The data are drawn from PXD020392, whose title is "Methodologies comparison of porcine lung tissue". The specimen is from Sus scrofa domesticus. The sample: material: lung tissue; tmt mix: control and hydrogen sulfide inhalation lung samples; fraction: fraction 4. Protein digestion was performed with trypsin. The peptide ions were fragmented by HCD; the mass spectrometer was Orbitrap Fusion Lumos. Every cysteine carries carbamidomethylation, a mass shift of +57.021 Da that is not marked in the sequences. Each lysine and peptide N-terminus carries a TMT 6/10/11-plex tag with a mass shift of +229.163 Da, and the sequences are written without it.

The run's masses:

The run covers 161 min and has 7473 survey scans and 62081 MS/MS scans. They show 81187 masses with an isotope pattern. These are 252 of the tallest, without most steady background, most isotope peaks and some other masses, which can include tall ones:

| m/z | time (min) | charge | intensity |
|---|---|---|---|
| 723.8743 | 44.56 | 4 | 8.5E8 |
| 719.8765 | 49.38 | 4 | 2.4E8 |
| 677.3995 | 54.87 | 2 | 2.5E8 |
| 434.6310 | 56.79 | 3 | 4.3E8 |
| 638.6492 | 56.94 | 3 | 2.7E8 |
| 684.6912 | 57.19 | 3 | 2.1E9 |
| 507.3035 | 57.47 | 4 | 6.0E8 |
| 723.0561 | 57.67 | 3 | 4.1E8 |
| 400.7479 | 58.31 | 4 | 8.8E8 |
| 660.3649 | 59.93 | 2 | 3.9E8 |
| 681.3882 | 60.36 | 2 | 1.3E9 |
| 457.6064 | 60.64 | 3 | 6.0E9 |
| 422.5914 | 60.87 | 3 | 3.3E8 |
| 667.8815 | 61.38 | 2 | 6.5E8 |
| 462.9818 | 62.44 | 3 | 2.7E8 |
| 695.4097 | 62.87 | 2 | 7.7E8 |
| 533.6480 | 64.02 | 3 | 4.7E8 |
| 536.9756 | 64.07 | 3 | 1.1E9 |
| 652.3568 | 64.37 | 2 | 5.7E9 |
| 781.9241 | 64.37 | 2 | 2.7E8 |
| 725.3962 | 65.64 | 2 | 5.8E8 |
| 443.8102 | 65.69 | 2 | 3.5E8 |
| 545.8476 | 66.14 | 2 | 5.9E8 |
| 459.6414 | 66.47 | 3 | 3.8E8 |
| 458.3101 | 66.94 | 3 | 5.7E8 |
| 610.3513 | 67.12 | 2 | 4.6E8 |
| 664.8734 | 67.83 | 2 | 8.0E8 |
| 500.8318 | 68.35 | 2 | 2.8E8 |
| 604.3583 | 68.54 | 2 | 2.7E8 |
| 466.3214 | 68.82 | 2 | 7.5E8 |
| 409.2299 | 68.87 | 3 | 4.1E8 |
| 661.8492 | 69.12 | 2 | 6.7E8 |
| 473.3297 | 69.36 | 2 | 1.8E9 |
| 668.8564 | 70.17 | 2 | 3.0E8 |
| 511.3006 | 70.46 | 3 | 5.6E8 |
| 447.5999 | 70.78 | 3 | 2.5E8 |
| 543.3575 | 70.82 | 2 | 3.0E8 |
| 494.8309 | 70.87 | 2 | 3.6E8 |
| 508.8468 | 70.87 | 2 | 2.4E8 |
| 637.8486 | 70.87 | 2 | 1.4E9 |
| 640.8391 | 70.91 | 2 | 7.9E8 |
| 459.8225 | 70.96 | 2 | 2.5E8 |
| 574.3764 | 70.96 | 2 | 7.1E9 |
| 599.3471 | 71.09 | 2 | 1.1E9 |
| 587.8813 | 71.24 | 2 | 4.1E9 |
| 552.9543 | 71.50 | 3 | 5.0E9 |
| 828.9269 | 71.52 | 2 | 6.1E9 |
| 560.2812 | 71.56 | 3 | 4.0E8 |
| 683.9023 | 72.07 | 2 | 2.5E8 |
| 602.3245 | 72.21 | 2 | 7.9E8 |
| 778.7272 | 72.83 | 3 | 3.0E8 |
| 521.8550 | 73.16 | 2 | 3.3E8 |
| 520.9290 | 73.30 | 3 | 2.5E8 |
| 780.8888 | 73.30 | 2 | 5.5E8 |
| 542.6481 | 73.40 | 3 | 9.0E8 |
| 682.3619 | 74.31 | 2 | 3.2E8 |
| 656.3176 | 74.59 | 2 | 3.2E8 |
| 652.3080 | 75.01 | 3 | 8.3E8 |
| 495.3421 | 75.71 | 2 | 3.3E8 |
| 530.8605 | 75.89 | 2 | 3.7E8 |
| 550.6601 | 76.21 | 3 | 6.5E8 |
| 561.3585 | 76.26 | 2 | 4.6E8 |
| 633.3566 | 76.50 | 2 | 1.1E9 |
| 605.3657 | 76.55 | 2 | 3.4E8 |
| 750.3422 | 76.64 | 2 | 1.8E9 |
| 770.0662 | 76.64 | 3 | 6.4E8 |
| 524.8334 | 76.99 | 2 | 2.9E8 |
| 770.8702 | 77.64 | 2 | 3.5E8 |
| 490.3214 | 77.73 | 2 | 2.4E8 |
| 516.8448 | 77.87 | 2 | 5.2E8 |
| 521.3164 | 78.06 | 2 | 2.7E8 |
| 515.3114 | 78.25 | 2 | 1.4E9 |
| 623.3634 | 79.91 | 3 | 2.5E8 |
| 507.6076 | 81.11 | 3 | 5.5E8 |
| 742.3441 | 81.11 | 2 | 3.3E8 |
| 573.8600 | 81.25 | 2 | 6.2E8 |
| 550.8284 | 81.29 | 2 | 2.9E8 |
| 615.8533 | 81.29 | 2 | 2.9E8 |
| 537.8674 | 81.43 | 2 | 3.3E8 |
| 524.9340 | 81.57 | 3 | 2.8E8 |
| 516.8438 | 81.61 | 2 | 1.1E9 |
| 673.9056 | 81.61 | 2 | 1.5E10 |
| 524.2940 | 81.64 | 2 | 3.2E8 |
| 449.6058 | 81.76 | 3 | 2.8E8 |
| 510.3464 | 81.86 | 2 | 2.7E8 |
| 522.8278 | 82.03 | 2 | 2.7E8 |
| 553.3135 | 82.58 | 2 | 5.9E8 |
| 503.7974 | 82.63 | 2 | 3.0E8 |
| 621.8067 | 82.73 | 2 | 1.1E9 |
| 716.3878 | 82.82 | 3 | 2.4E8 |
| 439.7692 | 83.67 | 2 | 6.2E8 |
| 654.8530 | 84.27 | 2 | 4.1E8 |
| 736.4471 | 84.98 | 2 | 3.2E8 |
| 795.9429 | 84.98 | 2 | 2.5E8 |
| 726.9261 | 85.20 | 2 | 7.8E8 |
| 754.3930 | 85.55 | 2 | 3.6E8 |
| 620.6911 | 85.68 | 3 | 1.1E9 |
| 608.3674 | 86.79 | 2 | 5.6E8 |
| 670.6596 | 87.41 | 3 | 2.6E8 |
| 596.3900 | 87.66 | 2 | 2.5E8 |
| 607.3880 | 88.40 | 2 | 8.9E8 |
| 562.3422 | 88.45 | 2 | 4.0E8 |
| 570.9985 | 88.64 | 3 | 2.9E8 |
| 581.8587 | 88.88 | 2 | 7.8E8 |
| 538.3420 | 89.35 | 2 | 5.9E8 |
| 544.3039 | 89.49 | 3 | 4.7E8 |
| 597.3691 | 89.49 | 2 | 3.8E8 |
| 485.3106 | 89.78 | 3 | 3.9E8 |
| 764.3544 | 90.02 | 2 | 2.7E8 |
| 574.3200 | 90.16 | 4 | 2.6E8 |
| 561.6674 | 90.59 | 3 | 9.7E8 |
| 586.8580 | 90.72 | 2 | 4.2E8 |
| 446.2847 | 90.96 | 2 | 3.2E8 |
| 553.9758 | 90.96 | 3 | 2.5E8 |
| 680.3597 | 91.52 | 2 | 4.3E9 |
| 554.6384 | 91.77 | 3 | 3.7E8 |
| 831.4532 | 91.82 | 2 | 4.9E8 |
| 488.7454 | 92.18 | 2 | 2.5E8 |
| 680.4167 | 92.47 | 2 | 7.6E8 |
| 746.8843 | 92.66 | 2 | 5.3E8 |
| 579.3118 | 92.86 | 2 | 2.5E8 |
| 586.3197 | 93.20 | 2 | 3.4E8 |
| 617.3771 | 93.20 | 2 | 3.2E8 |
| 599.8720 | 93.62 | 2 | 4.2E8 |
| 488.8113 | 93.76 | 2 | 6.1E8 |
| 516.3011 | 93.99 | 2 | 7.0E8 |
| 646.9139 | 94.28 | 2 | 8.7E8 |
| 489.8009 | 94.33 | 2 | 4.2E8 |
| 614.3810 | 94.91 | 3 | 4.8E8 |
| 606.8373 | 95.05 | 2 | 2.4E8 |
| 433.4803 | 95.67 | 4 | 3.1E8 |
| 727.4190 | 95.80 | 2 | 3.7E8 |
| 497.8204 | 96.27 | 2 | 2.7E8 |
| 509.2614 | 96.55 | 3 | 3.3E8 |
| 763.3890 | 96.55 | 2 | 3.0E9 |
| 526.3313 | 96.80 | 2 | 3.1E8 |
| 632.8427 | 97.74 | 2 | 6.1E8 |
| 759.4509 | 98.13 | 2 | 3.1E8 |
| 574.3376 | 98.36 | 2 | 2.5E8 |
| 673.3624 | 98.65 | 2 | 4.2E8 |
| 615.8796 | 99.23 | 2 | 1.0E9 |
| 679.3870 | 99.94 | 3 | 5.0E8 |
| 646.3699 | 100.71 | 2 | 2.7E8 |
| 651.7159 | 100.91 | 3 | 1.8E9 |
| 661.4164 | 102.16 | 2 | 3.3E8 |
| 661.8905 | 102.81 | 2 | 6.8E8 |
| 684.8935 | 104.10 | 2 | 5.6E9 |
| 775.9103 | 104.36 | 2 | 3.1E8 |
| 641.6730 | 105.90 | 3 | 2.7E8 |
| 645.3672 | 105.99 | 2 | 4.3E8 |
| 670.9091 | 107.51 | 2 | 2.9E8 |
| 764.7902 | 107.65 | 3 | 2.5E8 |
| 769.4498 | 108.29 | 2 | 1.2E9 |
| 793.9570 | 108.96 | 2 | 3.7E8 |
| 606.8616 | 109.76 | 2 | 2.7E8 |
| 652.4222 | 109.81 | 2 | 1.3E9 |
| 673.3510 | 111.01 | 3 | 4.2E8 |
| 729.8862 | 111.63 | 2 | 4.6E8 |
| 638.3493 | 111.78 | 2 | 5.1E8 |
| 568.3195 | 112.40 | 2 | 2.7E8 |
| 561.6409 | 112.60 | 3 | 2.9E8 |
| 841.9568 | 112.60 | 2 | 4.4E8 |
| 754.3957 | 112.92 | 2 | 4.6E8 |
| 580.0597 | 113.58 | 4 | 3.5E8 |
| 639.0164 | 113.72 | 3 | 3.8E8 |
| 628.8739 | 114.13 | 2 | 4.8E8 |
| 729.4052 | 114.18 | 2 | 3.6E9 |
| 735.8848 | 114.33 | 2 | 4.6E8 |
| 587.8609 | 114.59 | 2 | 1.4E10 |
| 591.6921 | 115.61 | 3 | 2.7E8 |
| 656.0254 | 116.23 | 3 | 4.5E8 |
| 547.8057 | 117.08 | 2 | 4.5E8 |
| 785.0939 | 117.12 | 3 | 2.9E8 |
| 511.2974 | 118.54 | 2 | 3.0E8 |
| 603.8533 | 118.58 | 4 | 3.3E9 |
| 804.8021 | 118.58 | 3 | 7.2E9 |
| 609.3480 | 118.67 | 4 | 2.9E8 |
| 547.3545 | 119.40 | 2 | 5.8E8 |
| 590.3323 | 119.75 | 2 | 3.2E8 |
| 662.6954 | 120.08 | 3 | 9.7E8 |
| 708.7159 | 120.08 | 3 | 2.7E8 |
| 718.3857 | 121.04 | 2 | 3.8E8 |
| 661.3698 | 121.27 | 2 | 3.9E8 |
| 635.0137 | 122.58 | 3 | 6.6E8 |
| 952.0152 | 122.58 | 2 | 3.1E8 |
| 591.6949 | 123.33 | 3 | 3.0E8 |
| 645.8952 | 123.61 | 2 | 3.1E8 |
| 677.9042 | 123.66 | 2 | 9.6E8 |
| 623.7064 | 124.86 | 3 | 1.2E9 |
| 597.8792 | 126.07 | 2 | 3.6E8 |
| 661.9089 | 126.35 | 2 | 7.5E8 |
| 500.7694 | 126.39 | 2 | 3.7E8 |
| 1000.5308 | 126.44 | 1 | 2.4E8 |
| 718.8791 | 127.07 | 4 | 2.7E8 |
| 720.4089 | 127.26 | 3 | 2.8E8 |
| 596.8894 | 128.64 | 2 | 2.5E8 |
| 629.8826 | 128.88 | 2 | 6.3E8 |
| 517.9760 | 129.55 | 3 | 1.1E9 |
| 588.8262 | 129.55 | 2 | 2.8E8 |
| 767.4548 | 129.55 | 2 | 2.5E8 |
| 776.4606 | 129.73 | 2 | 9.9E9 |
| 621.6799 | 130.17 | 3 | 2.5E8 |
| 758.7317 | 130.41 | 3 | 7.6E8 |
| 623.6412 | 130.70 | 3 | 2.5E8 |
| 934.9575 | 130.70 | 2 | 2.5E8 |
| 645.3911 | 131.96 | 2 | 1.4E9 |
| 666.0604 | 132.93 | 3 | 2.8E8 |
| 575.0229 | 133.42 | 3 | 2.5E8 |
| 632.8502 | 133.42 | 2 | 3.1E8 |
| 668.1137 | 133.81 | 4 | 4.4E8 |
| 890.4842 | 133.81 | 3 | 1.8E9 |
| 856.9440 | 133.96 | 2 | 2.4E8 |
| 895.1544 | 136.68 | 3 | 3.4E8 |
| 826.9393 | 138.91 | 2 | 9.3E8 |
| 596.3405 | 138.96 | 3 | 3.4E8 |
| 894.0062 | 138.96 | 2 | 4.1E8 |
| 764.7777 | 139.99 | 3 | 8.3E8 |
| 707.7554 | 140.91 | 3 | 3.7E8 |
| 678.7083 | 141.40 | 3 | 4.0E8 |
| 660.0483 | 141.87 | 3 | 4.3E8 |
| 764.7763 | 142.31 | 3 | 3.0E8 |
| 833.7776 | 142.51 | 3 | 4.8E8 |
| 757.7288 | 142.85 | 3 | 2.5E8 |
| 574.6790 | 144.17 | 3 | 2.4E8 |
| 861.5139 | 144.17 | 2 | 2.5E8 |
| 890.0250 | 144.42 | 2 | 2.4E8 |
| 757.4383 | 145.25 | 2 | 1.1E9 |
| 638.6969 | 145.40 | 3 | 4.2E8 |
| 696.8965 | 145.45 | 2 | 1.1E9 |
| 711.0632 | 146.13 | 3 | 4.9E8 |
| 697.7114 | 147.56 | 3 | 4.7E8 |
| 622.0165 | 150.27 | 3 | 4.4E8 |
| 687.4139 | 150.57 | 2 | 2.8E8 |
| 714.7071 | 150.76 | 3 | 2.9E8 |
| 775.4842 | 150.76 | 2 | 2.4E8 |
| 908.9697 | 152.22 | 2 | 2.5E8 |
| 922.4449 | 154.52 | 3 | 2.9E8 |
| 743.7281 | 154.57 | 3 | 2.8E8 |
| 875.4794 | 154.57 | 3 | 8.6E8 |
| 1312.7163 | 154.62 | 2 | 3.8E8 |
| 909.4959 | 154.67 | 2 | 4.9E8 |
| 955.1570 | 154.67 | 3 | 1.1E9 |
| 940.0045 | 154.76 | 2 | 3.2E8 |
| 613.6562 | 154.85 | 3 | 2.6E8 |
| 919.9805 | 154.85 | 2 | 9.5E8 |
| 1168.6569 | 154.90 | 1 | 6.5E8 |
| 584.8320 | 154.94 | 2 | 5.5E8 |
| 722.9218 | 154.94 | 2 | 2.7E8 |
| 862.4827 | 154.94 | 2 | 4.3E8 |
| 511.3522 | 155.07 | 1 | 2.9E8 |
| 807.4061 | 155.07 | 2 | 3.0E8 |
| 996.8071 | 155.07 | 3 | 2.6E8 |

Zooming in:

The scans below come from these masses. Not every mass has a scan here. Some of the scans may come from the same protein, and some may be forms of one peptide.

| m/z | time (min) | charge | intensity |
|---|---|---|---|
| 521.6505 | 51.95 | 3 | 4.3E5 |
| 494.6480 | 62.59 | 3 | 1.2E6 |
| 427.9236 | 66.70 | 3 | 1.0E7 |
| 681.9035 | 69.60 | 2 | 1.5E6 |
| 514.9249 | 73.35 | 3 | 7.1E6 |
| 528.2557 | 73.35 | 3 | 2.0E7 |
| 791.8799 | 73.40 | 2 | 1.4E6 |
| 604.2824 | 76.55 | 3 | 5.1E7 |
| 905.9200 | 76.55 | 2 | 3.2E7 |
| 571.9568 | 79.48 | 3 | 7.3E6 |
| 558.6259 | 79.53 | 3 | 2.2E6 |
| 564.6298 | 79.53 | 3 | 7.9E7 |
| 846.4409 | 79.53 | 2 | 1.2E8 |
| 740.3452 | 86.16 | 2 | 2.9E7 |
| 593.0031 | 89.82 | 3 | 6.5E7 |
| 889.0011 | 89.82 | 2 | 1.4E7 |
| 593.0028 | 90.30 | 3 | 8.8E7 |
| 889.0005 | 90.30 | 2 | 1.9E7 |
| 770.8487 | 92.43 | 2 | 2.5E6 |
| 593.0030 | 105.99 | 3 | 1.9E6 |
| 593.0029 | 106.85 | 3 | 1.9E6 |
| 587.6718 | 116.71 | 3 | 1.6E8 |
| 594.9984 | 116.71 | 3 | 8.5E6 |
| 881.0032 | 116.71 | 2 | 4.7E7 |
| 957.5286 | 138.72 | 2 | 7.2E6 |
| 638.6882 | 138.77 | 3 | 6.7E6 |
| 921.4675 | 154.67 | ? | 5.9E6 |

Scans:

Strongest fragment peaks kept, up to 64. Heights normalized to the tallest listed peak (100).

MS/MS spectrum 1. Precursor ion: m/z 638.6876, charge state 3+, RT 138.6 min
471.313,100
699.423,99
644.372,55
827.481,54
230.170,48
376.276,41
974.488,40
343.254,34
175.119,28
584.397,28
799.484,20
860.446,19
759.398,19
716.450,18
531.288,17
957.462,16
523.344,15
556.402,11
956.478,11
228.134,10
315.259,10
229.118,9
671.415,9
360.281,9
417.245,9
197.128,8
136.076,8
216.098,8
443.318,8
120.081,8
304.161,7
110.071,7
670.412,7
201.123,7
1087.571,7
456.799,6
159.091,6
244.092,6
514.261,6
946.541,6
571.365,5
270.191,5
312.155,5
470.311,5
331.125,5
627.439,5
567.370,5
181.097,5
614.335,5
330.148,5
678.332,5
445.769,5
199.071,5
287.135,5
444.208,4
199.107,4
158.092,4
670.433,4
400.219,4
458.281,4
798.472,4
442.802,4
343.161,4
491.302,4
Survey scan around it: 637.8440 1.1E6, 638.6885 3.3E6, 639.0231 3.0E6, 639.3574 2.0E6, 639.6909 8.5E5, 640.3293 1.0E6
Fragment matches: {"y(1) +R": 175.119, "y(2) +E": 304.161, "y(3) +L": 417.245, "y(4) +N": 531.288, "y(5) +L": 644.372, "y(6) +D": 759.398, "y(7) +T": 860.446, "y(8) +N": 974.488, "y(9) +I": 1087.571, "b(1) +L": 343.254, "b(2) +Q": 471.313, "b(3) +I": 584.397, "b(4) +D": 699.423, "b(5) +Q": 827.481, "y(1)-17": 158.092, "y(2)-17": 287.135, "y(3)-17": 400.219, "y(4)-17": 514.261, "y(8)-18": 956.478, "y(8)-17": 957.462, "b(3)-17": 567.370, "a(1)": 315.259, "a(2)": 443.318, "a(3)": 556.402, "a(5)": 799.484, "internal ID-28": 201.123, "internal NT": 216.098, "internal IN": 228.134, "internal ID": 229.118, "internal DQ": 244.092, "internal NTD": 331.125, "internal DLN": 343.161, "internal INTD": 444.208, "whole tag": 230.170}
Call: LQIDQINTDLNLER, near certain, 99%
Protein: Myosin-9 (MYH9, A0A8D1E3F8)

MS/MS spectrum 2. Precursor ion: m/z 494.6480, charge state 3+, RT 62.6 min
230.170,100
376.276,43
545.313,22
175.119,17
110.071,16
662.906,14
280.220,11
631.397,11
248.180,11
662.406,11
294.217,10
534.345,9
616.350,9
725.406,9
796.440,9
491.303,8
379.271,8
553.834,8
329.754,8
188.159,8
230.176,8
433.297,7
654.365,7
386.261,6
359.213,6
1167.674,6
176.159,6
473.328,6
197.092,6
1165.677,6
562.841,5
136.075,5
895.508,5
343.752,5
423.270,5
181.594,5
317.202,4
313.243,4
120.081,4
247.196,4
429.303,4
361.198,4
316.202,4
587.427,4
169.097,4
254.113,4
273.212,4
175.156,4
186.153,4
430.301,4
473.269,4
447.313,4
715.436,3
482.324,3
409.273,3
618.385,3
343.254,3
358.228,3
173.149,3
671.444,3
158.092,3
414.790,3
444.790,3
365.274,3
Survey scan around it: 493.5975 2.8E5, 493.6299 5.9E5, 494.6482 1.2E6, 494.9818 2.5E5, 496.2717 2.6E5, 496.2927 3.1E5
Fragment matches: {"y(1) +K": 376.276, "y(2) +D": 491.303, "y(3) +Y": 654.365, "y(4) +A": 725.406, "y(5) +A": 796.440, "y(6) +V": 895.508, "b(1) +K": 587.427, "b(1)(2+)": 294.217, "b(2)(2+) +V": 343.752, "b(3)(2+) +A": 379.271, "b(4)(2+) +A": 414.790, "b(6)(2+) +YD": 553.834, "Y immonium": 136.075, "whole tag": 230.170}
Call: KVAAYDK, near certain, 99%
Protein: Myosin-9 (MYH9, A0A8D1E3F8)

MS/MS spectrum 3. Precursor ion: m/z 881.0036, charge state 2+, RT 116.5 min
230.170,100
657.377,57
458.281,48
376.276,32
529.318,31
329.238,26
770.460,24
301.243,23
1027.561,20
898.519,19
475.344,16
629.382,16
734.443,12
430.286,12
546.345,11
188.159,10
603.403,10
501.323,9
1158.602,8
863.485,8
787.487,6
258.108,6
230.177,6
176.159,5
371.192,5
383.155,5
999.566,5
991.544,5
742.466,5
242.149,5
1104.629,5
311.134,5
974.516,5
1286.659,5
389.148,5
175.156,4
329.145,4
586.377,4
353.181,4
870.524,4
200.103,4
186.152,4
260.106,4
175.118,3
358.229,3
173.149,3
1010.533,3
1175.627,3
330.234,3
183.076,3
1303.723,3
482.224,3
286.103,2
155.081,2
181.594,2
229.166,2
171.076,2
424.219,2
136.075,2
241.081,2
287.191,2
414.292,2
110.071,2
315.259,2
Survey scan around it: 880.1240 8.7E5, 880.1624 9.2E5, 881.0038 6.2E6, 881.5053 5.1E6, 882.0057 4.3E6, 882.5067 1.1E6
Fragment matches: {"y(1) +K": 376.276, "y(2) +V": 475.344, "y(3) +Q": 603.403, "y(4) +M": 734.443, "y(5) +E": 863.485, "y(6) +Q": 991.544, "y(7) +L": 1104.629, "y(9) +AQ": 1303.723, "b(1) +V": 329.238, "b(2) +E": 458.281, "b(3) +A": 529.318, "b(4) +Q": 657.377, "b(5) +L": 770.460, "b(6) +Q": 898.519, "b(7) +E": 1027.561, "b(8) +M": 1158.602, "b(9) +Q": 1286.659, "y(3)-17": 586.377, "y(6)-17": 974.516, "b(7)-17": 1010.533, "a(1)": 301.243, "a(2)": 430.286, "a(3)": 501.323, "a(4)": 629.382, "a(5)": 742.466, "a(6)": 870.524, "a(7)": 999.566, "internal AQ": 200.103, "internal QL": 242.149, "internal QE": 258.108, "internal MQ": 260.106, "internal EAQ-18": 311.134, "internal EAQ": 329.145, "internal LQE-18": 353.181, "internal LQE": 371.192, "internal QEM": 389.148, "whole tag": 230.170}
Call: VEAQLQEMQVK, near certain, 99%
Protein: Myosin-9 (MYH9, A0A8D1E3F8)

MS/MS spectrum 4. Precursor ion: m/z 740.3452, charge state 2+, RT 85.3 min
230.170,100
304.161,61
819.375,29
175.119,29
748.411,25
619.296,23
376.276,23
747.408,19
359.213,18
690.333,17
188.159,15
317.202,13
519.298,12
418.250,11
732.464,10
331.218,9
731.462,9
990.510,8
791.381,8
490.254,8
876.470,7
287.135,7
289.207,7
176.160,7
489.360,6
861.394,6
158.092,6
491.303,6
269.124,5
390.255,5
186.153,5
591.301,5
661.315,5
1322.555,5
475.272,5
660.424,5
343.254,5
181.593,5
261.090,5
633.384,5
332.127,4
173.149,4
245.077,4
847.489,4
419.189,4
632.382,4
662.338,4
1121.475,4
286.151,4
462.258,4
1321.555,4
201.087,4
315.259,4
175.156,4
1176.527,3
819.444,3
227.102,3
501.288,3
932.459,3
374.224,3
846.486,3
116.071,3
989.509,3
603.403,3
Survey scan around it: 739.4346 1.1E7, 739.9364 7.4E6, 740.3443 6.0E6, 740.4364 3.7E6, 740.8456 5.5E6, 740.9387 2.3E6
Fragment matches: {"y(1) +R": 175.119, "y(2) +E": 304.161, "y(3) +D": 419.189, "y(5) +LE": 661.315, "y(7) +AE": 861.394, "y(9) +ME": 1121.475, "b(1) +E": 359.213, "b(2) +M": 490.254, "b(3) +E": 619.296, "b(4) +A": 690.333, "b(5) +E": 819.375, "b(6) +L": 932.459, "b(8) +ED": 1176.527, "y(1)-17": 158.092, "y(2)-18": 286.151, "y(2)-17": 287.135, "a(1)": 331.218, "a(2)": 462.258, "a(3)": 591.301, "a(4)": 662.338, "a(5)": 791.381, "internal MEA": 332.127, "whole tag": 230.170}
Call: EMEAELEDER, near certain, 99%
Protein: Myosin-9 (MYH9, A0A8D1E3F8)

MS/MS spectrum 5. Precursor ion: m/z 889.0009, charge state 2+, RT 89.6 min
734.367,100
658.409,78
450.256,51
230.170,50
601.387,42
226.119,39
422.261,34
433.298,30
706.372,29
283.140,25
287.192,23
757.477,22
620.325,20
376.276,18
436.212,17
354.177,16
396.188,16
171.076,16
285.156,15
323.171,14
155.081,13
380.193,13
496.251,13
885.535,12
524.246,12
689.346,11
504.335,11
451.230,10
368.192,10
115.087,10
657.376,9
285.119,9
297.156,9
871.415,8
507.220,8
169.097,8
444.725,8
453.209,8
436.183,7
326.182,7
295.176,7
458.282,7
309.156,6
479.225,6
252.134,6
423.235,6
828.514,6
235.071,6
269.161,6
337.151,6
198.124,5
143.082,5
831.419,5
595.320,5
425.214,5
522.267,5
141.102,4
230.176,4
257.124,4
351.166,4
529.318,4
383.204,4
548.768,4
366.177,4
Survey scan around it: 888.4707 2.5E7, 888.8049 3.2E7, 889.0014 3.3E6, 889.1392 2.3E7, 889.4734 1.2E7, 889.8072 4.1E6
Against scan 3, the neutral mass is about 15.99 Da heavier. Shared peaks include that scan's b(2), b(3), b(4) and y(1).
Fragment matches: {"y(1) +K": 376.276, "b(2) +VE": 458.282, "b(3) +A": 529.318, "b(4) +Q": 657.376, "whole tag": 230.170}
Call: VEAQLQEM[Oxidation]QVK, very likely, 90%
Protein: Myosin-9 (MYH9, A0A8D1E3F8)

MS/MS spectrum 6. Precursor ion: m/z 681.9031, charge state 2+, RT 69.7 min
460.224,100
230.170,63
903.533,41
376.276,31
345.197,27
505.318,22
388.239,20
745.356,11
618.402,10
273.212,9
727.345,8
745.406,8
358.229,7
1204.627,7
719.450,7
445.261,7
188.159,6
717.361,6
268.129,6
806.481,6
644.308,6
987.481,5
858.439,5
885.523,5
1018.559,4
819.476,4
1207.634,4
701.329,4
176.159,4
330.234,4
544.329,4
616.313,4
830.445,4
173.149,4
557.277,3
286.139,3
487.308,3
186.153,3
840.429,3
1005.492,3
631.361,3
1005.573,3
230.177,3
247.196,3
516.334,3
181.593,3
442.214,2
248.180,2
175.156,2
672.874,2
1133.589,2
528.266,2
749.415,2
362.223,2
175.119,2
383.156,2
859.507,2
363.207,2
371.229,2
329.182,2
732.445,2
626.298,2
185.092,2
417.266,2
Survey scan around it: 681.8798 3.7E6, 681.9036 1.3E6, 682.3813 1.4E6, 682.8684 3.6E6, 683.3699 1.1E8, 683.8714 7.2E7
Fragment matches: {"y(1) +K": 376.276, "y(2) +E": 505.318, "y(3) +L": 618.402, "y(4) +N": 732.445, "y(5) +S": 819.476, "y(7) +SV": 1005.573, "b(1) +Q": 358.229, "b(2) +S": 445.261, "b(3) +V": 544.329, "b(4) +S": 631.361, "b(5) +N": 745.406, "y(2)-18": 487.308, "a(1)": 330.234, "a(2)": 417.266, "a(3)": 516.334, "whole tag": 230.170}
Call: QSVSNLEK, near certain, 99%
Protein: Myosin-9 (MYH9, A0A8D1E3F8)
Probably co-isolated: DDPSTIEK/2 at m/z 681.88, with b(2) 460.224, b(3) 557.277, b(4) 644.308, y(4) 719.450, b(5) 745.356, y(5) 806.481, b(6) 858.439, y(6) 903.533, b(7) 987.481, y(7) 1018.559

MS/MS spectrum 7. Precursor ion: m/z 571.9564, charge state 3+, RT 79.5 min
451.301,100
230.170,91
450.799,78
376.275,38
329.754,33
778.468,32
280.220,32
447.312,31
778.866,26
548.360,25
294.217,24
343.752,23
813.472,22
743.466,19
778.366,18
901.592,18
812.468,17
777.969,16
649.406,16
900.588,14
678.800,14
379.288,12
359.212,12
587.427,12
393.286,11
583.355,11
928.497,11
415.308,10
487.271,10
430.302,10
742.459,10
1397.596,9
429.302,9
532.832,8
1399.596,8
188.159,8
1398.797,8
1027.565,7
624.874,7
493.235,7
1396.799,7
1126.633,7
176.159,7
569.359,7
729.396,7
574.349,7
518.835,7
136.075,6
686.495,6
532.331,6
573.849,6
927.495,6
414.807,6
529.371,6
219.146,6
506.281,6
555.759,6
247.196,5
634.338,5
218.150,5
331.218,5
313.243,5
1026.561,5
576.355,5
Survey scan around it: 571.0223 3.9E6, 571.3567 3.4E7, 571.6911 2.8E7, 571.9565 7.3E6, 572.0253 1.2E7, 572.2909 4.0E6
Fragment matches: {"y(1) +K": 376.275, "y(2) +A": 447.312, "y(3) +E": 576.355, "y(6)(2+) +EEE[Cation:Na]": 493.235, "b(1) +E": 359.212, "b(2) +Q": 487.271, "b(4) +LE": 729.396, "y(2)-18": 429.302, "a(1)": 331.218, "whole tag": 230.170}
Call: EQLEEEEEAK + a sodium ion in place of a proton (+21.982 Da) (site open), toss-up, 40%; or something else, toss-up, 60%
Protein: Myosin-9 (MYH9, A0A8D1E3F8), if the peptide is right

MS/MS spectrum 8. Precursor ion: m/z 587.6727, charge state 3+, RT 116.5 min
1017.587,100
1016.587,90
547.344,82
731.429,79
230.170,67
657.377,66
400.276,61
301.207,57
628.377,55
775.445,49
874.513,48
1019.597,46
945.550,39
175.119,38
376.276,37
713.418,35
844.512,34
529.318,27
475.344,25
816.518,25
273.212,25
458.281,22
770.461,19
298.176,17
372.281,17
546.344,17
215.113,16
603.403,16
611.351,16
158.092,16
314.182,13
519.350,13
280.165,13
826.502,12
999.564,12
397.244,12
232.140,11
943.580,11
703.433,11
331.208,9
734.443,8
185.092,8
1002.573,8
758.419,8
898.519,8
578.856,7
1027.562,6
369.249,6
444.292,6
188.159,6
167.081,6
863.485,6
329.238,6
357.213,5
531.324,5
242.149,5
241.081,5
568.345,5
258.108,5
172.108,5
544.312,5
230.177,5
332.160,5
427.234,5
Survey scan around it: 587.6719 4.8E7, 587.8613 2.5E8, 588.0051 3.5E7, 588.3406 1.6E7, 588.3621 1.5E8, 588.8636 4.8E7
The same neutral mass as scan 3, at another charge and at about the same time. The peaks in common include that scan's b(5), b(6), b(7), y(1), y(2), y(3), y(4) and y(5).
Fragment matches: {"y(1) +K": 376.276, "y(2) +V": 475.344, "y(3) +Q": 603.403, "y(4) +M": 734.443, "y(5) +E": 863.485, "b(1) +V": 329.238, "b(2) +E": 458.281, "b(3) +A": 529.318, "b(4) +Q": 657.377, "b(5) +L": 770.461, "b(6) +Q": 898.519, "b(7) +E": 1027.562, "a(7)": 999.564, "whole tag": 230.170}
Call: VEAQLQEMQVK, near certain, 99%
Protein: Myosin-9 (MYH9, A0A8D1E3F8)

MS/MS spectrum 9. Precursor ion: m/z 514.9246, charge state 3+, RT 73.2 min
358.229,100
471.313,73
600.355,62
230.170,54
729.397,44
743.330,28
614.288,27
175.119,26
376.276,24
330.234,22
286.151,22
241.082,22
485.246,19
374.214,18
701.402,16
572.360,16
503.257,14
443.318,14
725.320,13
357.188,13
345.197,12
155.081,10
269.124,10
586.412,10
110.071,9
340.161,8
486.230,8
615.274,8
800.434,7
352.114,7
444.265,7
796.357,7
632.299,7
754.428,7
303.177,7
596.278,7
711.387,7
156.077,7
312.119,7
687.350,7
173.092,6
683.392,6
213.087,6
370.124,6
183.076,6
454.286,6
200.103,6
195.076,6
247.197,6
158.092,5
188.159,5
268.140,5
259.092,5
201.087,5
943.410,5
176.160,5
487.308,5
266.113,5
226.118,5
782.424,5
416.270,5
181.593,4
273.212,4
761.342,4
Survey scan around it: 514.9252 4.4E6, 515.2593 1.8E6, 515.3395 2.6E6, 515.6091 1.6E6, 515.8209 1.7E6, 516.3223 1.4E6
Fragment matches: nothing assigned
Call: no confident match

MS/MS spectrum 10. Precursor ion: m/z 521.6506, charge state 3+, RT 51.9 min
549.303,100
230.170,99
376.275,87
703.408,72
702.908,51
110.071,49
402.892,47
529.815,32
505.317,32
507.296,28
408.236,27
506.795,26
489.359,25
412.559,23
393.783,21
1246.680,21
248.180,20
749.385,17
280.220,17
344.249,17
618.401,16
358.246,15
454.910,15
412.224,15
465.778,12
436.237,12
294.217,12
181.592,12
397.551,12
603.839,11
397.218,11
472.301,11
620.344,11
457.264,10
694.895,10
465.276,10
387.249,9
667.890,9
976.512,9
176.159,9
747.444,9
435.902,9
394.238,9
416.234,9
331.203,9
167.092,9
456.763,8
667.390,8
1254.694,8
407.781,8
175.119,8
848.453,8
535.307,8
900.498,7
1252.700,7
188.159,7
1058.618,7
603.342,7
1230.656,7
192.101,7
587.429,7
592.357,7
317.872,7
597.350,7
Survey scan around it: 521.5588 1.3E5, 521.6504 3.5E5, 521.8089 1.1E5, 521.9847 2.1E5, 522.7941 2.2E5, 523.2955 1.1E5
Fragment matches: {"y(1) +K": 376.275, "y(2) +E": 505.317, "y(3) +D": 620.344, "y(4) +E": 749.385, "y(5) +V": 848.453, "y(6) +Q": 976.512, "b(1) +K": 587.429, "b(1)(2+)": 294.217, "b(2)(2+) +Q": 358.246, "b(3)(2+) +V": 407.781, "b(4)(2+) +E": 472.301, "b(5) +D": 1058.618, "b(5)(2+)": 529.815, "whole tag": 230.170}
Call: KQVEDEK, near certain, 99%
Protein: Myosin-9 (MYH9, A0A8D1E3F8)

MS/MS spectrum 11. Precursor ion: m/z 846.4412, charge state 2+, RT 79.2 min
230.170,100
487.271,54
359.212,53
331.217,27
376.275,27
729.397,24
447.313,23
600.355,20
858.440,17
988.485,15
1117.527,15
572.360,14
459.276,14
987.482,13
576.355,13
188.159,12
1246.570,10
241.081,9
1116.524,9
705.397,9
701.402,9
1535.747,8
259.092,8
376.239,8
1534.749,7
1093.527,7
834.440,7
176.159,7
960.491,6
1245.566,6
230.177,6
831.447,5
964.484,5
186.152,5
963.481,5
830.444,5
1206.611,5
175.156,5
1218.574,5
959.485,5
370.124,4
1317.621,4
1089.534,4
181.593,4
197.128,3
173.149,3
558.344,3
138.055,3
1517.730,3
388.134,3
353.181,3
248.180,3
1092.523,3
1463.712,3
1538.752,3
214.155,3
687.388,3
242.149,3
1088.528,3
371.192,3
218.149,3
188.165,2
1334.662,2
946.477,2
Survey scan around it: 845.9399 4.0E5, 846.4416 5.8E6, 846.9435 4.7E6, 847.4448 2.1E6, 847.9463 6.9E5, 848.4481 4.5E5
Fragment matches: {"y(1) +K": 376.275, "y(2) +A": 447.313, "y(3) +E": 576.355, "y(4) +E": 705.397, "y(5) +E": 834.440, "y(6) +E": 963.481, "y(7) +E": 1092.523, "b(1) +E": 359.212, "b(2) +Q": 487.271, "b(3) +L": 600.355, "b(4) +E": 729.397, "b(5) +E": 858.440, "b(6) +E": 987.482, "b(7) +E": 1116.524, "b(8) +E": 1245.566, "y(3)-18": 558.344, "y(4)-18": 687.388, "a(1)": 331.217, "a(2)": 459.276, "a(3)": 572.360, "a(4)": 701.402, "a(5)": 830.444, "a(6)": 959.485, "a(7)": 1088.528, "internal QL-28": 214.155, "internal EE-18": 241.081, "internal QL": 242.149, "internal EE": 259.092, "internal QLE-18": 353.181, "internal EEE-18": 370.124, "internal QLE": 371.192, "internal EEE": 388.134, "whole tag": 230.170, "y(6) isotope": 964.484, "b(6) isotope": 988.485}
Call: EQLEEEEEAK, near certain, 99%
Protein: Myosin-9 (MYH9, A0A8D1E3F8)

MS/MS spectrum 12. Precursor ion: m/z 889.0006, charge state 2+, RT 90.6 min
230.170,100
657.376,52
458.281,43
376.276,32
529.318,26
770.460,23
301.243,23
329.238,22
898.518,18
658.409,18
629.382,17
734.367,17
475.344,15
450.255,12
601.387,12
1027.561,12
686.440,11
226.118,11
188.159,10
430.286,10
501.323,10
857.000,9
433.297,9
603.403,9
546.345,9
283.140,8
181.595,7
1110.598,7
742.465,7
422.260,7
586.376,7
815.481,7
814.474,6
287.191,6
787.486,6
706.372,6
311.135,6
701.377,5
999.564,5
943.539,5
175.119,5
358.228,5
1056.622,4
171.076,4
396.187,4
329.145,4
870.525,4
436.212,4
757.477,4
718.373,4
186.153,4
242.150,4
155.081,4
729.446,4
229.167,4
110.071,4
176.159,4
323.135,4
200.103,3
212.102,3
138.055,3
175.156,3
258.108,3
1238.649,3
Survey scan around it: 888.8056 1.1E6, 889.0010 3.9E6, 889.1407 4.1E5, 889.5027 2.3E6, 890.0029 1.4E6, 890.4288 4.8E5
Same precursor as scan 5. Shared peaks include scan 5's b(2), b(3), b(4) and y(1).
Fragment matches: {"y(1) +K": 376.276, "y(2) +V": 475.344, "y(3) +Q": 603.403, "b(1) +V": 329.238, "b(2) +E": 458.281, "b(3) +A": 529.318, "b(4) +Q": 657.376, "b(5) +L": 770.460, "b(6) +Q": 898.518, "b(7) +E": 1027.561, "y(3)-17": 586.376, "y(4)-64": 686.440, "y(5)-64": 815.481, "y(6)-64": 943.539, "y(7)-64": 1056.622, "b(8)-64": 1110.598, "b(9)-64": 1238.649, "a(1)": 301.243, "a(2)": 430.286, "a(3)": 501.323, "a(4)": 629.382, "a(5)": 742.465, "a(6)": 870.525, "a(7)": 999.564, "precursor-64(2+)": 857.000, "internal AQ": 200.103, "internal QL": 242.150, "internal QE": 258.108, "internal EAQ-18": 311.135, "internal EAQ": 329.145, "whole tag": 230.170}
Call: VEAQLQEM[Oxidation]QVK, near certain, 99%
Protein: Myosin-9 (MYH9, A0A8D1E3F8)

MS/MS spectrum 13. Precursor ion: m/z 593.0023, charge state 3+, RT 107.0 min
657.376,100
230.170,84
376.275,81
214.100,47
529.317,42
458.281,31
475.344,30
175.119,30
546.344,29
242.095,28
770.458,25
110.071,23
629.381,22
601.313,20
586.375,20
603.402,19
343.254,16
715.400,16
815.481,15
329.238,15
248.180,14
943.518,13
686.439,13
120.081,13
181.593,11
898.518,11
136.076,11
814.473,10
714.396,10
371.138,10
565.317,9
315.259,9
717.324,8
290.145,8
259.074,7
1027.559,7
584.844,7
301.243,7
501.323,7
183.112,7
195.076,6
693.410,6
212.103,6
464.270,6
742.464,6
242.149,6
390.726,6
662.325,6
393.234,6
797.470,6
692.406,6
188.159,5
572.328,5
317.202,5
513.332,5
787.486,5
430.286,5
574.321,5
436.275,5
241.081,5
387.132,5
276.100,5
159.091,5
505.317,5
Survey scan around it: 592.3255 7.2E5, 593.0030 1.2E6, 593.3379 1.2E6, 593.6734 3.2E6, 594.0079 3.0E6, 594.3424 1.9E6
The same neutral mass as scan 12, in a different charge state, but 16 min later. Recurring here: scan 12's b(3), b(4), b(5), b(6), b(7), y(1), y(2) and y(3).
Fragment matches: {"y(1) +K": 376.275, "y(2) +V": 475.344, "y(3) +Q": 603.402, "b(1) +V": 329.238, "b(2) +E": 458.281, "b(3) +A": 529.317, "b(4) +Q": 657.376, "b(5) +L": 770.458, "b(6) +Q": 898.518, "b(7) +E": 1027.559, "y(3)-17": 586.375, "y(4)-64": 686.439, "y(5)-64": 815.481, "a(1)": 301.243, "a(2)": 430.286, "a(3)": 501.323, "a(4)": 629.381, "a(5)": 742.464, "whole tag": 230.170}
Call: VEAQLQEM[Oxidation]QVK, near certain, 99%
Protein: Myosin-9 (MYH9, A0A8D1E3F8)

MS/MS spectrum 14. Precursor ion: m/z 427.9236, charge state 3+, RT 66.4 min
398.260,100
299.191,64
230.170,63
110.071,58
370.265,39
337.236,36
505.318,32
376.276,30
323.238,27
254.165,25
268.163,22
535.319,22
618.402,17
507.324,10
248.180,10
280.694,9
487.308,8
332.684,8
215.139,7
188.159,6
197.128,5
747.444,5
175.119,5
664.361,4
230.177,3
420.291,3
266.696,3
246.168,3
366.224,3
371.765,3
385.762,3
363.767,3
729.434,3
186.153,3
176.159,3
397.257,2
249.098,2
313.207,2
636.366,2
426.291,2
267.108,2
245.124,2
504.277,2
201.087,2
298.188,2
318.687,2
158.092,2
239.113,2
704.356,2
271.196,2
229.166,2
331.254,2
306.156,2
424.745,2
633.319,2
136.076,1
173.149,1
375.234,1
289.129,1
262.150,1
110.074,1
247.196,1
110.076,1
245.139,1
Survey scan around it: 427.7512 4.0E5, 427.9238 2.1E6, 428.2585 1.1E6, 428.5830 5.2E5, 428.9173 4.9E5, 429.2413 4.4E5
Fragment matches: {"y(1) +K": 376.276, "y(2) +E": 505.318, "y(3) +L": 618.402, "y(4) +E": 747.444, "b(1) +S[Dehydrated]": 299.191, "b(2) +V": 398.260, "b(3) +H": 535.319, "b(3)(2+)": 268.163, "b(4) +E": 664.361, "b(4)(2+)": 332.684, "y(2)-18": 487.308, "y(4)-18": 729.434, "a(1)": 271.196, "a(2)": 370.265, "a(3)": 507.324, "a(4)": 636.366, "internal HE-28": 239.113, "internal HE-18": 249.098, "internal HE": 267.108, "H immonium": 110.071, "whole tag": 230.170}
Call: S[Dehydrated]VHELEK, very likely, 90%
Protein: Myosin-9 (MYH9, A0A8D1E3F8)

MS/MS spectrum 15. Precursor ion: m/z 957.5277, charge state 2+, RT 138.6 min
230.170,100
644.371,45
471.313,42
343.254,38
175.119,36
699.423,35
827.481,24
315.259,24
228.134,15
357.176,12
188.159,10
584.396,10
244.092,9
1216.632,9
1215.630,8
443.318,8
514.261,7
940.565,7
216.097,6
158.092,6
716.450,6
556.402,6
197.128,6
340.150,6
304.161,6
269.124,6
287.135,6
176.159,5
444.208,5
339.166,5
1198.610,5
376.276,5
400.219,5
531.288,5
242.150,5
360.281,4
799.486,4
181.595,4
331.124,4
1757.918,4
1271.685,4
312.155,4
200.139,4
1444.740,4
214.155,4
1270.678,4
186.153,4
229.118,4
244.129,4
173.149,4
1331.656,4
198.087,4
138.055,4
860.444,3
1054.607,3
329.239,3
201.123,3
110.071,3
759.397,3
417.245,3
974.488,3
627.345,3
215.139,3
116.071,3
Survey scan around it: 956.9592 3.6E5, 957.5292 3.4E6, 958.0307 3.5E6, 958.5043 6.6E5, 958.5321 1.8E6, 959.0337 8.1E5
Same neutral mass as scan 1, at another charge and at about the same time. Shared peaks include that scan's y(1), y(2), y(3), y(4), y(5), y(6), y(7) and y(8).
Fragment matches: {"y(1) +R": 175.119, "y(2) +E": 304.161, "y(3) +L": 417.245, "y(4) +N": 531.288, "y(5) +L": 644.371, "y(6) +D": 759.397, "y(7) +T": 860.444, "y(8) +N": 974.488, "y(10) +QI": 1215.630, "b(1) +L": 343.254, "b(2) +Q": 471.313, "b(3) +I": 584.396, "b(4) +D": 699.423, "b(5) +Q": 827.481, "b(6) +I": 940.565, "b(7) +N": 1054.607, "b(9) +TD": 1270.678, "y(1)-17": 158.092, "y(2)-17": 287.135, "y(3)-17": 400.219, "y(4)-17": 514.261, "y(5)-17": 627.345, "y(10)-17": 1198.610, "a(1)": 315.259, "a(2)": 443.318, "a(3)": 556.402, "a(5)": 799.486, "internal NT-18": 198.087, "internal IN-28": 200.139, "internal ID-28": 201.123, "internal QI-28": 214.155, "internal NT": 216.097, "internal IN": 228.134, "internal ID": 229.118, "internal QI": 242.150, "internal DQ": 244.092, "internal NTD": 331.124, "internal QID": 357.176, "internal INTD": 444.208, "whole tag": 230.170, "y(10) isotope": 1216.632, "b(9) isotope": 1271.685}
Call: LQIDQINTDLNLER, near certain, 99%
Protein: Myosin-9 (MYH9, A0A8D1E3F8)

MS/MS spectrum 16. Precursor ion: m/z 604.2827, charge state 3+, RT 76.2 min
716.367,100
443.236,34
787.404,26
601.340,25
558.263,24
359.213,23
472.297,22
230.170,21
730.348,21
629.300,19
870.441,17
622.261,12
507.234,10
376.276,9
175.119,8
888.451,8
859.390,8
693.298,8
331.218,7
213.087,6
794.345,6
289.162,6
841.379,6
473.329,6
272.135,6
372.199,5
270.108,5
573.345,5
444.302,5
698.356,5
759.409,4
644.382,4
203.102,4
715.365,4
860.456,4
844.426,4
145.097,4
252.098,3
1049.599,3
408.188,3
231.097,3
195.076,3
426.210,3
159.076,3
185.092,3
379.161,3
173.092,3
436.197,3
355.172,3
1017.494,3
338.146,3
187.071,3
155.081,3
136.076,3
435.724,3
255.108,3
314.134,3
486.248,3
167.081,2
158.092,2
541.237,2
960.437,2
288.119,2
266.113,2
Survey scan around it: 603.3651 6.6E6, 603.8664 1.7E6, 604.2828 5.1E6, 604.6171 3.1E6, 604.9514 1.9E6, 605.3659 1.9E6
Fragment matches: {"y(1) +R": 175.119, "y(2) +N": 289.162, "y(3) +M[Oxidation]": 436.197, "y(4) +A": 507.234, "y(5) +D": 622.261, "y(6) +A": 693.298, "y(7) +T": 794.345, "b(1) +E": 359.213, "b(2) +L": 472.297, "b(3) +E": 601.340, "b(4) +D": 716.367, "b(5) +A": 787.404, "b(6) +T": 888.451, "b(7) +E": 1017.494, "y(1)-17": 158.092, "y(2)-17": 272.135, "y(3)-64": 372.199, "y(4)-64": 443.236, "y(5)-64": 558.263, "y(6)-64": 629.300, "y(6)-18(2+)": 338.146, "y(7)-64": 730.348, "y(8)-64": 859.390, "y(9)-64": 960.437, "b(4)-18": 698.356, "b(6)-18": 870.441, "a(1)": 331.218, "a(2)": 444.302, "a(3)": 573.345, "a(5)": 759.409, "a(6)": 860.456, "internal AT-28": 145.097, "internal AT-18": 155.081, "internal DA-28": 159.076, "internal AT": 173.092, "internal DA": 187.071, "internal TE-28": 203.102, "internal TE-18": 213.087, "internal TE": 231.097, "internal DAT-18": 270.108, "internal DAT": 288.119, "whole tag": 230.170}
Call: ELEDATETADAM[Oxidation]NR, near certain, 99%
Protein: Myosin-9 (MYH9, A0A8D1E3F8)

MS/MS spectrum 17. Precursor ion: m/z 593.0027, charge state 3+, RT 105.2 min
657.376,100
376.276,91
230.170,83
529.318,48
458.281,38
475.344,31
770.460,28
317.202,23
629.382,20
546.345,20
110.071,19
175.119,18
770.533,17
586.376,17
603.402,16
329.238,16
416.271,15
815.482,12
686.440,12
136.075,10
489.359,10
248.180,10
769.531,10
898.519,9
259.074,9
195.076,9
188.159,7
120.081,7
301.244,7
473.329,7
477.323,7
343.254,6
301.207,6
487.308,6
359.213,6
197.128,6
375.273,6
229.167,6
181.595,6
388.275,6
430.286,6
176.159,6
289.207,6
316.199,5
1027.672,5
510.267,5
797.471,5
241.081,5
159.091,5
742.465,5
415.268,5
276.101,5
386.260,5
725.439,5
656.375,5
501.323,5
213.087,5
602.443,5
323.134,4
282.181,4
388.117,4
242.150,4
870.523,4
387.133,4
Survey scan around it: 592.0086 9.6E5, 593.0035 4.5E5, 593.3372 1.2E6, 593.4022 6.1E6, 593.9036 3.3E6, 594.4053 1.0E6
Same neutral mass as scan 12, at another charge, but 15 min later. Recurring here: that scan's b(2), b(3), b(4), b(5), b(6), y(1), y(2) and y(3).
Fragment matches: {"y(1) +K": 376.276, "y(2) +V": 475.344, "y(3) +Q": 603.402, "b(1) +V": 329.238, "b(2) +E": 458.281, "b(3) +A": 529.318, "b(4) +Q": 657.376, "b(5) +L": 770.460, "b(6) +Q": 898.519, "y(3)-17": 586.376, "y(4)-64": 686.440, "y(5)-64": 815.482, "a(1)": 301.244, "a(2)": 430.286, "a(3)": 501.323, "a(4)": 629.382, "a(5)": 742.465, "a(6)": 870.523, "internal QL": 242.150, "internal M[Oxidation]Q": 276.101, "whole tag": 230.170}
Call: VEAQLQEM[Oxidation]QVK, near certain, 99%
Protein: Myosin-9 (MYH9, A0A8D1E3F8)

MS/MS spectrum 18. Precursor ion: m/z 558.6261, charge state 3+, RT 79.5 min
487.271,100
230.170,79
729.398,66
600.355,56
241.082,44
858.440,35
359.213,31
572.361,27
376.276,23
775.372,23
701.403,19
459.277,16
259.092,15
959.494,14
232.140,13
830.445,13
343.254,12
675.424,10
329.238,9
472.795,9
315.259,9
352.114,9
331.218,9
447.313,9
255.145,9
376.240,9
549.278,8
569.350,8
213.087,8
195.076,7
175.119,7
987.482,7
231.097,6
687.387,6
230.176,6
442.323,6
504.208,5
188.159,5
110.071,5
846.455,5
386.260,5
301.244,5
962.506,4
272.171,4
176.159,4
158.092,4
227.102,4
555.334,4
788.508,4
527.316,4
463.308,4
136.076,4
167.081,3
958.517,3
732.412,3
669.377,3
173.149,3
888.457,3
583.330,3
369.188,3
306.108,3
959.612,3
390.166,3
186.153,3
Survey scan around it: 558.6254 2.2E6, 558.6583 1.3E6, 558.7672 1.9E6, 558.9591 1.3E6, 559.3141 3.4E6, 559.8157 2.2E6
Fragment matches: {"y(1) +K": 376.276, "y(2) +A": 447.313, "y(4) +E[Dehydrated]E": 687.387, "b(1) +E": 359.213, "b(2) +Q": 487.271, "b(3) +L": 600.355, "b(4) +E": 729.398, "b(5) +E": 858.440, "b(6) +E": 987.482, "y(4)-18": 669.377, "b(3)-17": 583.330, "a(1)": 331.218, "a(2)": 459.277, "a(3)": 572.361, "a(4)": 701.403, "a(5)": 830.445, "a(6)": 959.494, "internal EE[Dehydrated]-28": 213.087, "internal EE-28": 231.097, "internal EE[Dehydrated]": 241.082, "internal EE": 259.092, "whole tag": 230.170}
Call: EQLEEEE[Dehydrated]EAK, toss-up, 45%; or EQLEEEEE[Dehydrated]AK, toss-up, 45%
Same sequence; the site is what is uncertain.
Protein: Myosin-9 (MYH9, A0A8D1E3F8)

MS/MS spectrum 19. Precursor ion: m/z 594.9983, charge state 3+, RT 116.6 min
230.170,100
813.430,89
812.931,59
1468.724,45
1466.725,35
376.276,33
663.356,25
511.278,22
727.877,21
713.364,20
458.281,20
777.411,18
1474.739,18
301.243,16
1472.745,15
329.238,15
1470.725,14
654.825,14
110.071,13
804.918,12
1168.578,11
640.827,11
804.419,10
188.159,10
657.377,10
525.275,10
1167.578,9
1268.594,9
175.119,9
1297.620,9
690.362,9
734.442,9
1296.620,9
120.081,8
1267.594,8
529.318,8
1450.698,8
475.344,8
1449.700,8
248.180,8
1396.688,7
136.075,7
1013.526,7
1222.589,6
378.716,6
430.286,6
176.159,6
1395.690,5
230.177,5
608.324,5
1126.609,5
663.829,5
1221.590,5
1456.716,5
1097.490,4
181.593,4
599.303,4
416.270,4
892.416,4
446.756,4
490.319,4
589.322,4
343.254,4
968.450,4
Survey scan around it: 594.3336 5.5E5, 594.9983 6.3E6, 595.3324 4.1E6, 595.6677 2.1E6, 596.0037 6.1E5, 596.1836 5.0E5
Compared with scan 8, this peptide measures about 21.98 Da heavier. The peaks in common include that scan's b(1), b(2), b(3), b(4), y(1), y(2) and y(4).
Fragment matches: {"y(1) +K": 376.276, "y(2) +V": 475.344, "y(4) +MQ": 734.442, "y(6) +QE[Cation:Na]": 1013.526, "y(7) +L": 1126.609, "y(9)(2+) +AQ": 663.356, "y(10)(2+) +E": 727.877, "b(1) +V": 329.238, "b(2) +E": 458.281, "b(3) +A": 529.318, "b(4) +Q": 657.377, "a(1)": 301.243, "a(2)": 430.286, "precursor-17(3+)": 589.322, "whole tag": 230.170}
Call: VEAQLQEMQVK with a sodium ion in place of a proton (+21.982 Da) (unlocalised), very likely, 90%
Protein: Myosin-9 (MYH9, A0A8D1E3F8)

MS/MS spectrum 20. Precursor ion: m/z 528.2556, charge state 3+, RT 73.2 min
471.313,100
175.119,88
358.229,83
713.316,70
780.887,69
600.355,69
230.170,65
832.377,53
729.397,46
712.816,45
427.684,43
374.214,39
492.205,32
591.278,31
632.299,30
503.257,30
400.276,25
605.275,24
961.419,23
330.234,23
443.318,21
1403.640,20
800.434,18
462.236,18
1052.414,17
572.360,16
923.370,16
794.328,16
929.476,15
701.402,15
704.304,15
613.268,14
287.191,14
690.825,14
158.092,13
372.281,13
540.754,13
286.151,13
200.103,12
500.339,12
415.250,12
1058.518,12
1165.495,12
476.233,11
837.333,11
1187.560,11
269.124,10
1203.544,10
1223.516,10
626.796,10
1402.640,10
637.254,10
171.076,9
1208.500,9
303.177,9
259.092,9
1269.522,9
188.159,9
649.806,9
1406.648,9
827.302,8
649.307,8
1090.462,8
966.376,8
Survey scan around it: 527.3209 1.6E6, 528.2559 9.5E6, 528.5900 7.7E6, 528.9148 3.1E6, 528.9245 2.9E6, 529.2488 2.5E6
Fragment matches: {"y(1) +R": 175.119, "y(2) +Q": 303.177, "y(3) +A": 374.214, "y(4) +E": 503.257, "y(5) +E": 632.299, "y(7)(2+) +AE[Cation:Na]": 427.684, "y(8)(2+) +E": 492.205, "y(10)(2+) +LE": 613.268, "b(1) +Q": 358.229, "b(2) +L": 471.313, "b(3) +E": 600.355, "b(4) +E": 729.397, "b(5) +A": 800.434, "y(1)-17": 158.092, "y(2)-17": 286.151, "y(7)-17": 837.333, "y(8)-17": 966.376, "y(10)-17": 1208.500, "a(1)": 330.234, "a(2)": 443.318, "a(3)": 572.360, "a(4)": 701.402, "internal AQ": 200.103, "internal EE": 259.092, "whole tag": 230.170}
Call: QLEEAEEEAQR, carrying a sodium ion in place of a proton (+21.982 Da) at an undetermined site, very likely, 90%
Protein: Myosin-9 (MYH9, A0A8D1E3F8)

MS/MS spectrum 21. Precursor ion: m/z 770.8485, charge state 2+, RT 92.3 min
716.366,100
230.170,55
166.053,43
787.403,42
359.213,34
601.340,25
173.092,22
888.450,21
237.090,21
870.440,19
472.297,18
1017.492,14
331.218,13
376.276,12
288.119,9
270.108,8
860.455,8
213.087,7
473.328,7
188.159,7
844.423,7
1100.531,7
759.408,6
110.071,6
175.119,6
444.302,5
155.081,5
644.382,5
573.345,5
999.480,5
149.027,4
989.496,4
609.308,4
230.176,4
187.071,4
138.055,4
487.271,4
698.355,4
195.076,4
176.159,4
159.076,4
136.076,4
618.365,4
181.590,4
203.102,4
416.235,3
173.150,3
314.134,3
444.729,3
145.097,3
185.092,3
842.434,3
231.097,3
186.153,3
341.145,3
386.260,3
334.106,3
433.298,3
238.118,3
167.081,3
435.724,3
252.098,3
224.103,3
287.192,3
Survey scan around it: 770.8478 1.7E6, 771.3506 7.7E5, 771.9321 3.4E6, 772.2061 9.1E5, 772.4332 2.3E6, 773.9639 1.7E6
Compared with scan 16, the neutral mass is about 270.14 Da lighter. Shared peaks include scan 16's b(1), b(2), b(3), b(4), b(5), b(6) and b(7). Moved by the same mass: that scan's y(3) to 166.053 (y(1) here), y(4) to 237.090 (y(2) here).
Fragment matches: {"y(1) +M[Oxidation]": 166.053, "y(2) +A": 237.090, "b(1) +E": 359.213, "b(2) +L": 472.297, "b(3) +E": 601.340, "b(4) +D": 716.366, "b(5) +A": 787.403, "b(6) +T": 888.450, "b(7) +E": 1017.492, "y(2)-64": 173.092, "y(3)-64": 288.119, "y(3)-18": 334.106, "b(4)-18": 698.355, "b(6)-18": 870.440, "b(7)-18": 999.480, "b(8)-18": 1100.531, "a(1)": 331.218, "a(2)": 444.302, "a(3)": 573.345, "a(5)": 759.408, "a(6)": 860.455, "a(7)": 989.496, "internal DA-28": 159.076, "internal DA": 187.071, "internal TE-28": 203.102, "internal TE-18": 213.087, "internal TE": 231.097, "whole tag": 230.170}
Call: ELEDATETADAM[Oxidation], near certain, 99%
Protein: Myosin-9 (MYH9, A0A8D1E3F8)

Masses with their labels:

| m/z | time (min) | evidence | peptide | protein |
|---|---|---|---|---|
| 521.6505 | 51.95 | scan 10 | KQVEDEK | MYH9 |
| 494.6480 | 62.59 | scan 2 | KVAAYDK | MYH9 |
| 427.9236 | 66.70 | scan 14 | S[Dehydrated]VHELEK | MYH9 |
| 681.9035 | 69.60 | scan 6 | QSVSNLEK | MYH9 |
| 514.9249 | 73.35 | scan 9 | unknown | - |
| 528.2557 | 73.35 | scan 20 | QLEEAEEEAQR and a sodium ion in place of a proton (+21.982 Da), position not fixed by the fragments | MYH9 |
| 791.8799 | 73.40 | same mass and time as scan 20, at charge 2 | QLEEAEEEAQR + a sodium ion in place of a proton (+21.982 Da) (site open) | MYH9 |
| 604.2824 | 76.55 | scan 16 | ELEDATETADAM[Oxidation]NR | MYH9 |
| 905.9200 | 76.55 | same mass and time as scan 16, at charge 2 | ELEDATETADAM[Oxidation]NR | MYH9 |
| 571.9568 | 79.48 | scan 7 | EQLEEEEEAK + a sodium ion in place of a proton (+21.982 Da) (site open) (only a guess) | MYH9, if the peptide is right |
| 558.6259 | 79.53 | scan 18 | EQLEEEE[Dehydrated]EAK (site uncertain) | MYH9 |
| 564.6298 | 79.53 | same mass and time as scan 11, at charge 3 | EQLEEEEEAK | MYH9 |
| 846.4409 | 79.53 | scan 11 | EQLEEEEEAK | MYH9 |
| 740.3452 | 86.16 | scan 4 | EMEAELEDER | MYH9 |
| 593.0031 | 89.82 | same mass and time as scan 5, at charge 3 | VEAQLQEM[Oxidation]QVK | MYH9 |
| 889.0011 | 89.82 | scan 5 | VEAQLQEM[Oxidation]QVK | MYH9 |
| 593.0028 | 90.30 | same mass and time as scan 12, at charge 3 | VEAQLQEM[Oxidation]QVK | MYH9 |
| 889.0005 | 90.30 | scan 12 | VEAQLQEM[Oxidation]QVK | MYH9 |
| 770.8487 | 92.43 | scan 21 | ELEDATETADAM[Oxidation] | MYH9 |
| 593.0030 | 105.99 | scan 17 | VEAQLQEM[Oxidation]QVK | MYH9 |
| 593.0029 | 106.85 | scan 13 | VEAQLQEM[Oxidation]QVK | MYH9 |
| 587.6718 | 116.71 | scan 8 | VEAQLQEMQVK | MYH9 |
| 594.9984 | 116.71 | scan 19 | VEAQLQEMQVK with a sodium ion in place of a proton (+21.982 Da) (unlocalised) | MYH9 |
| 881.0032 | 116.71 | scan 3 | VEAQLQEMQVK | MYH9 |
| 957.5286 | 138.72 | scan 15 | LQIDQINTDLNLER | MYH9 |
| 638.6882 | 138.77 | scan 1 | LQIDQINTDLNLER | MYH9 |
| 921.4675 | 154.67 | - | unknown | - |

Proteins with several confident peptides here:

- Scans 1, 2, 3, 4, 5, 6, 8, 10, 11, 12, 13, 14, 15, 16, 17, 18, 19, 20 and 21: 11 peptides of Myosin-9 (MYH9, A0A8D1E3F8). These scans cover residues 1341-1351, 1423-1429, 1434-1443, 1495-1501, 1525-1532, 1610-1616, 1684-1693, 1848-1861, 1969-1979 and 1990-2003 of its 2051 residues. Scan 7 may belong here too.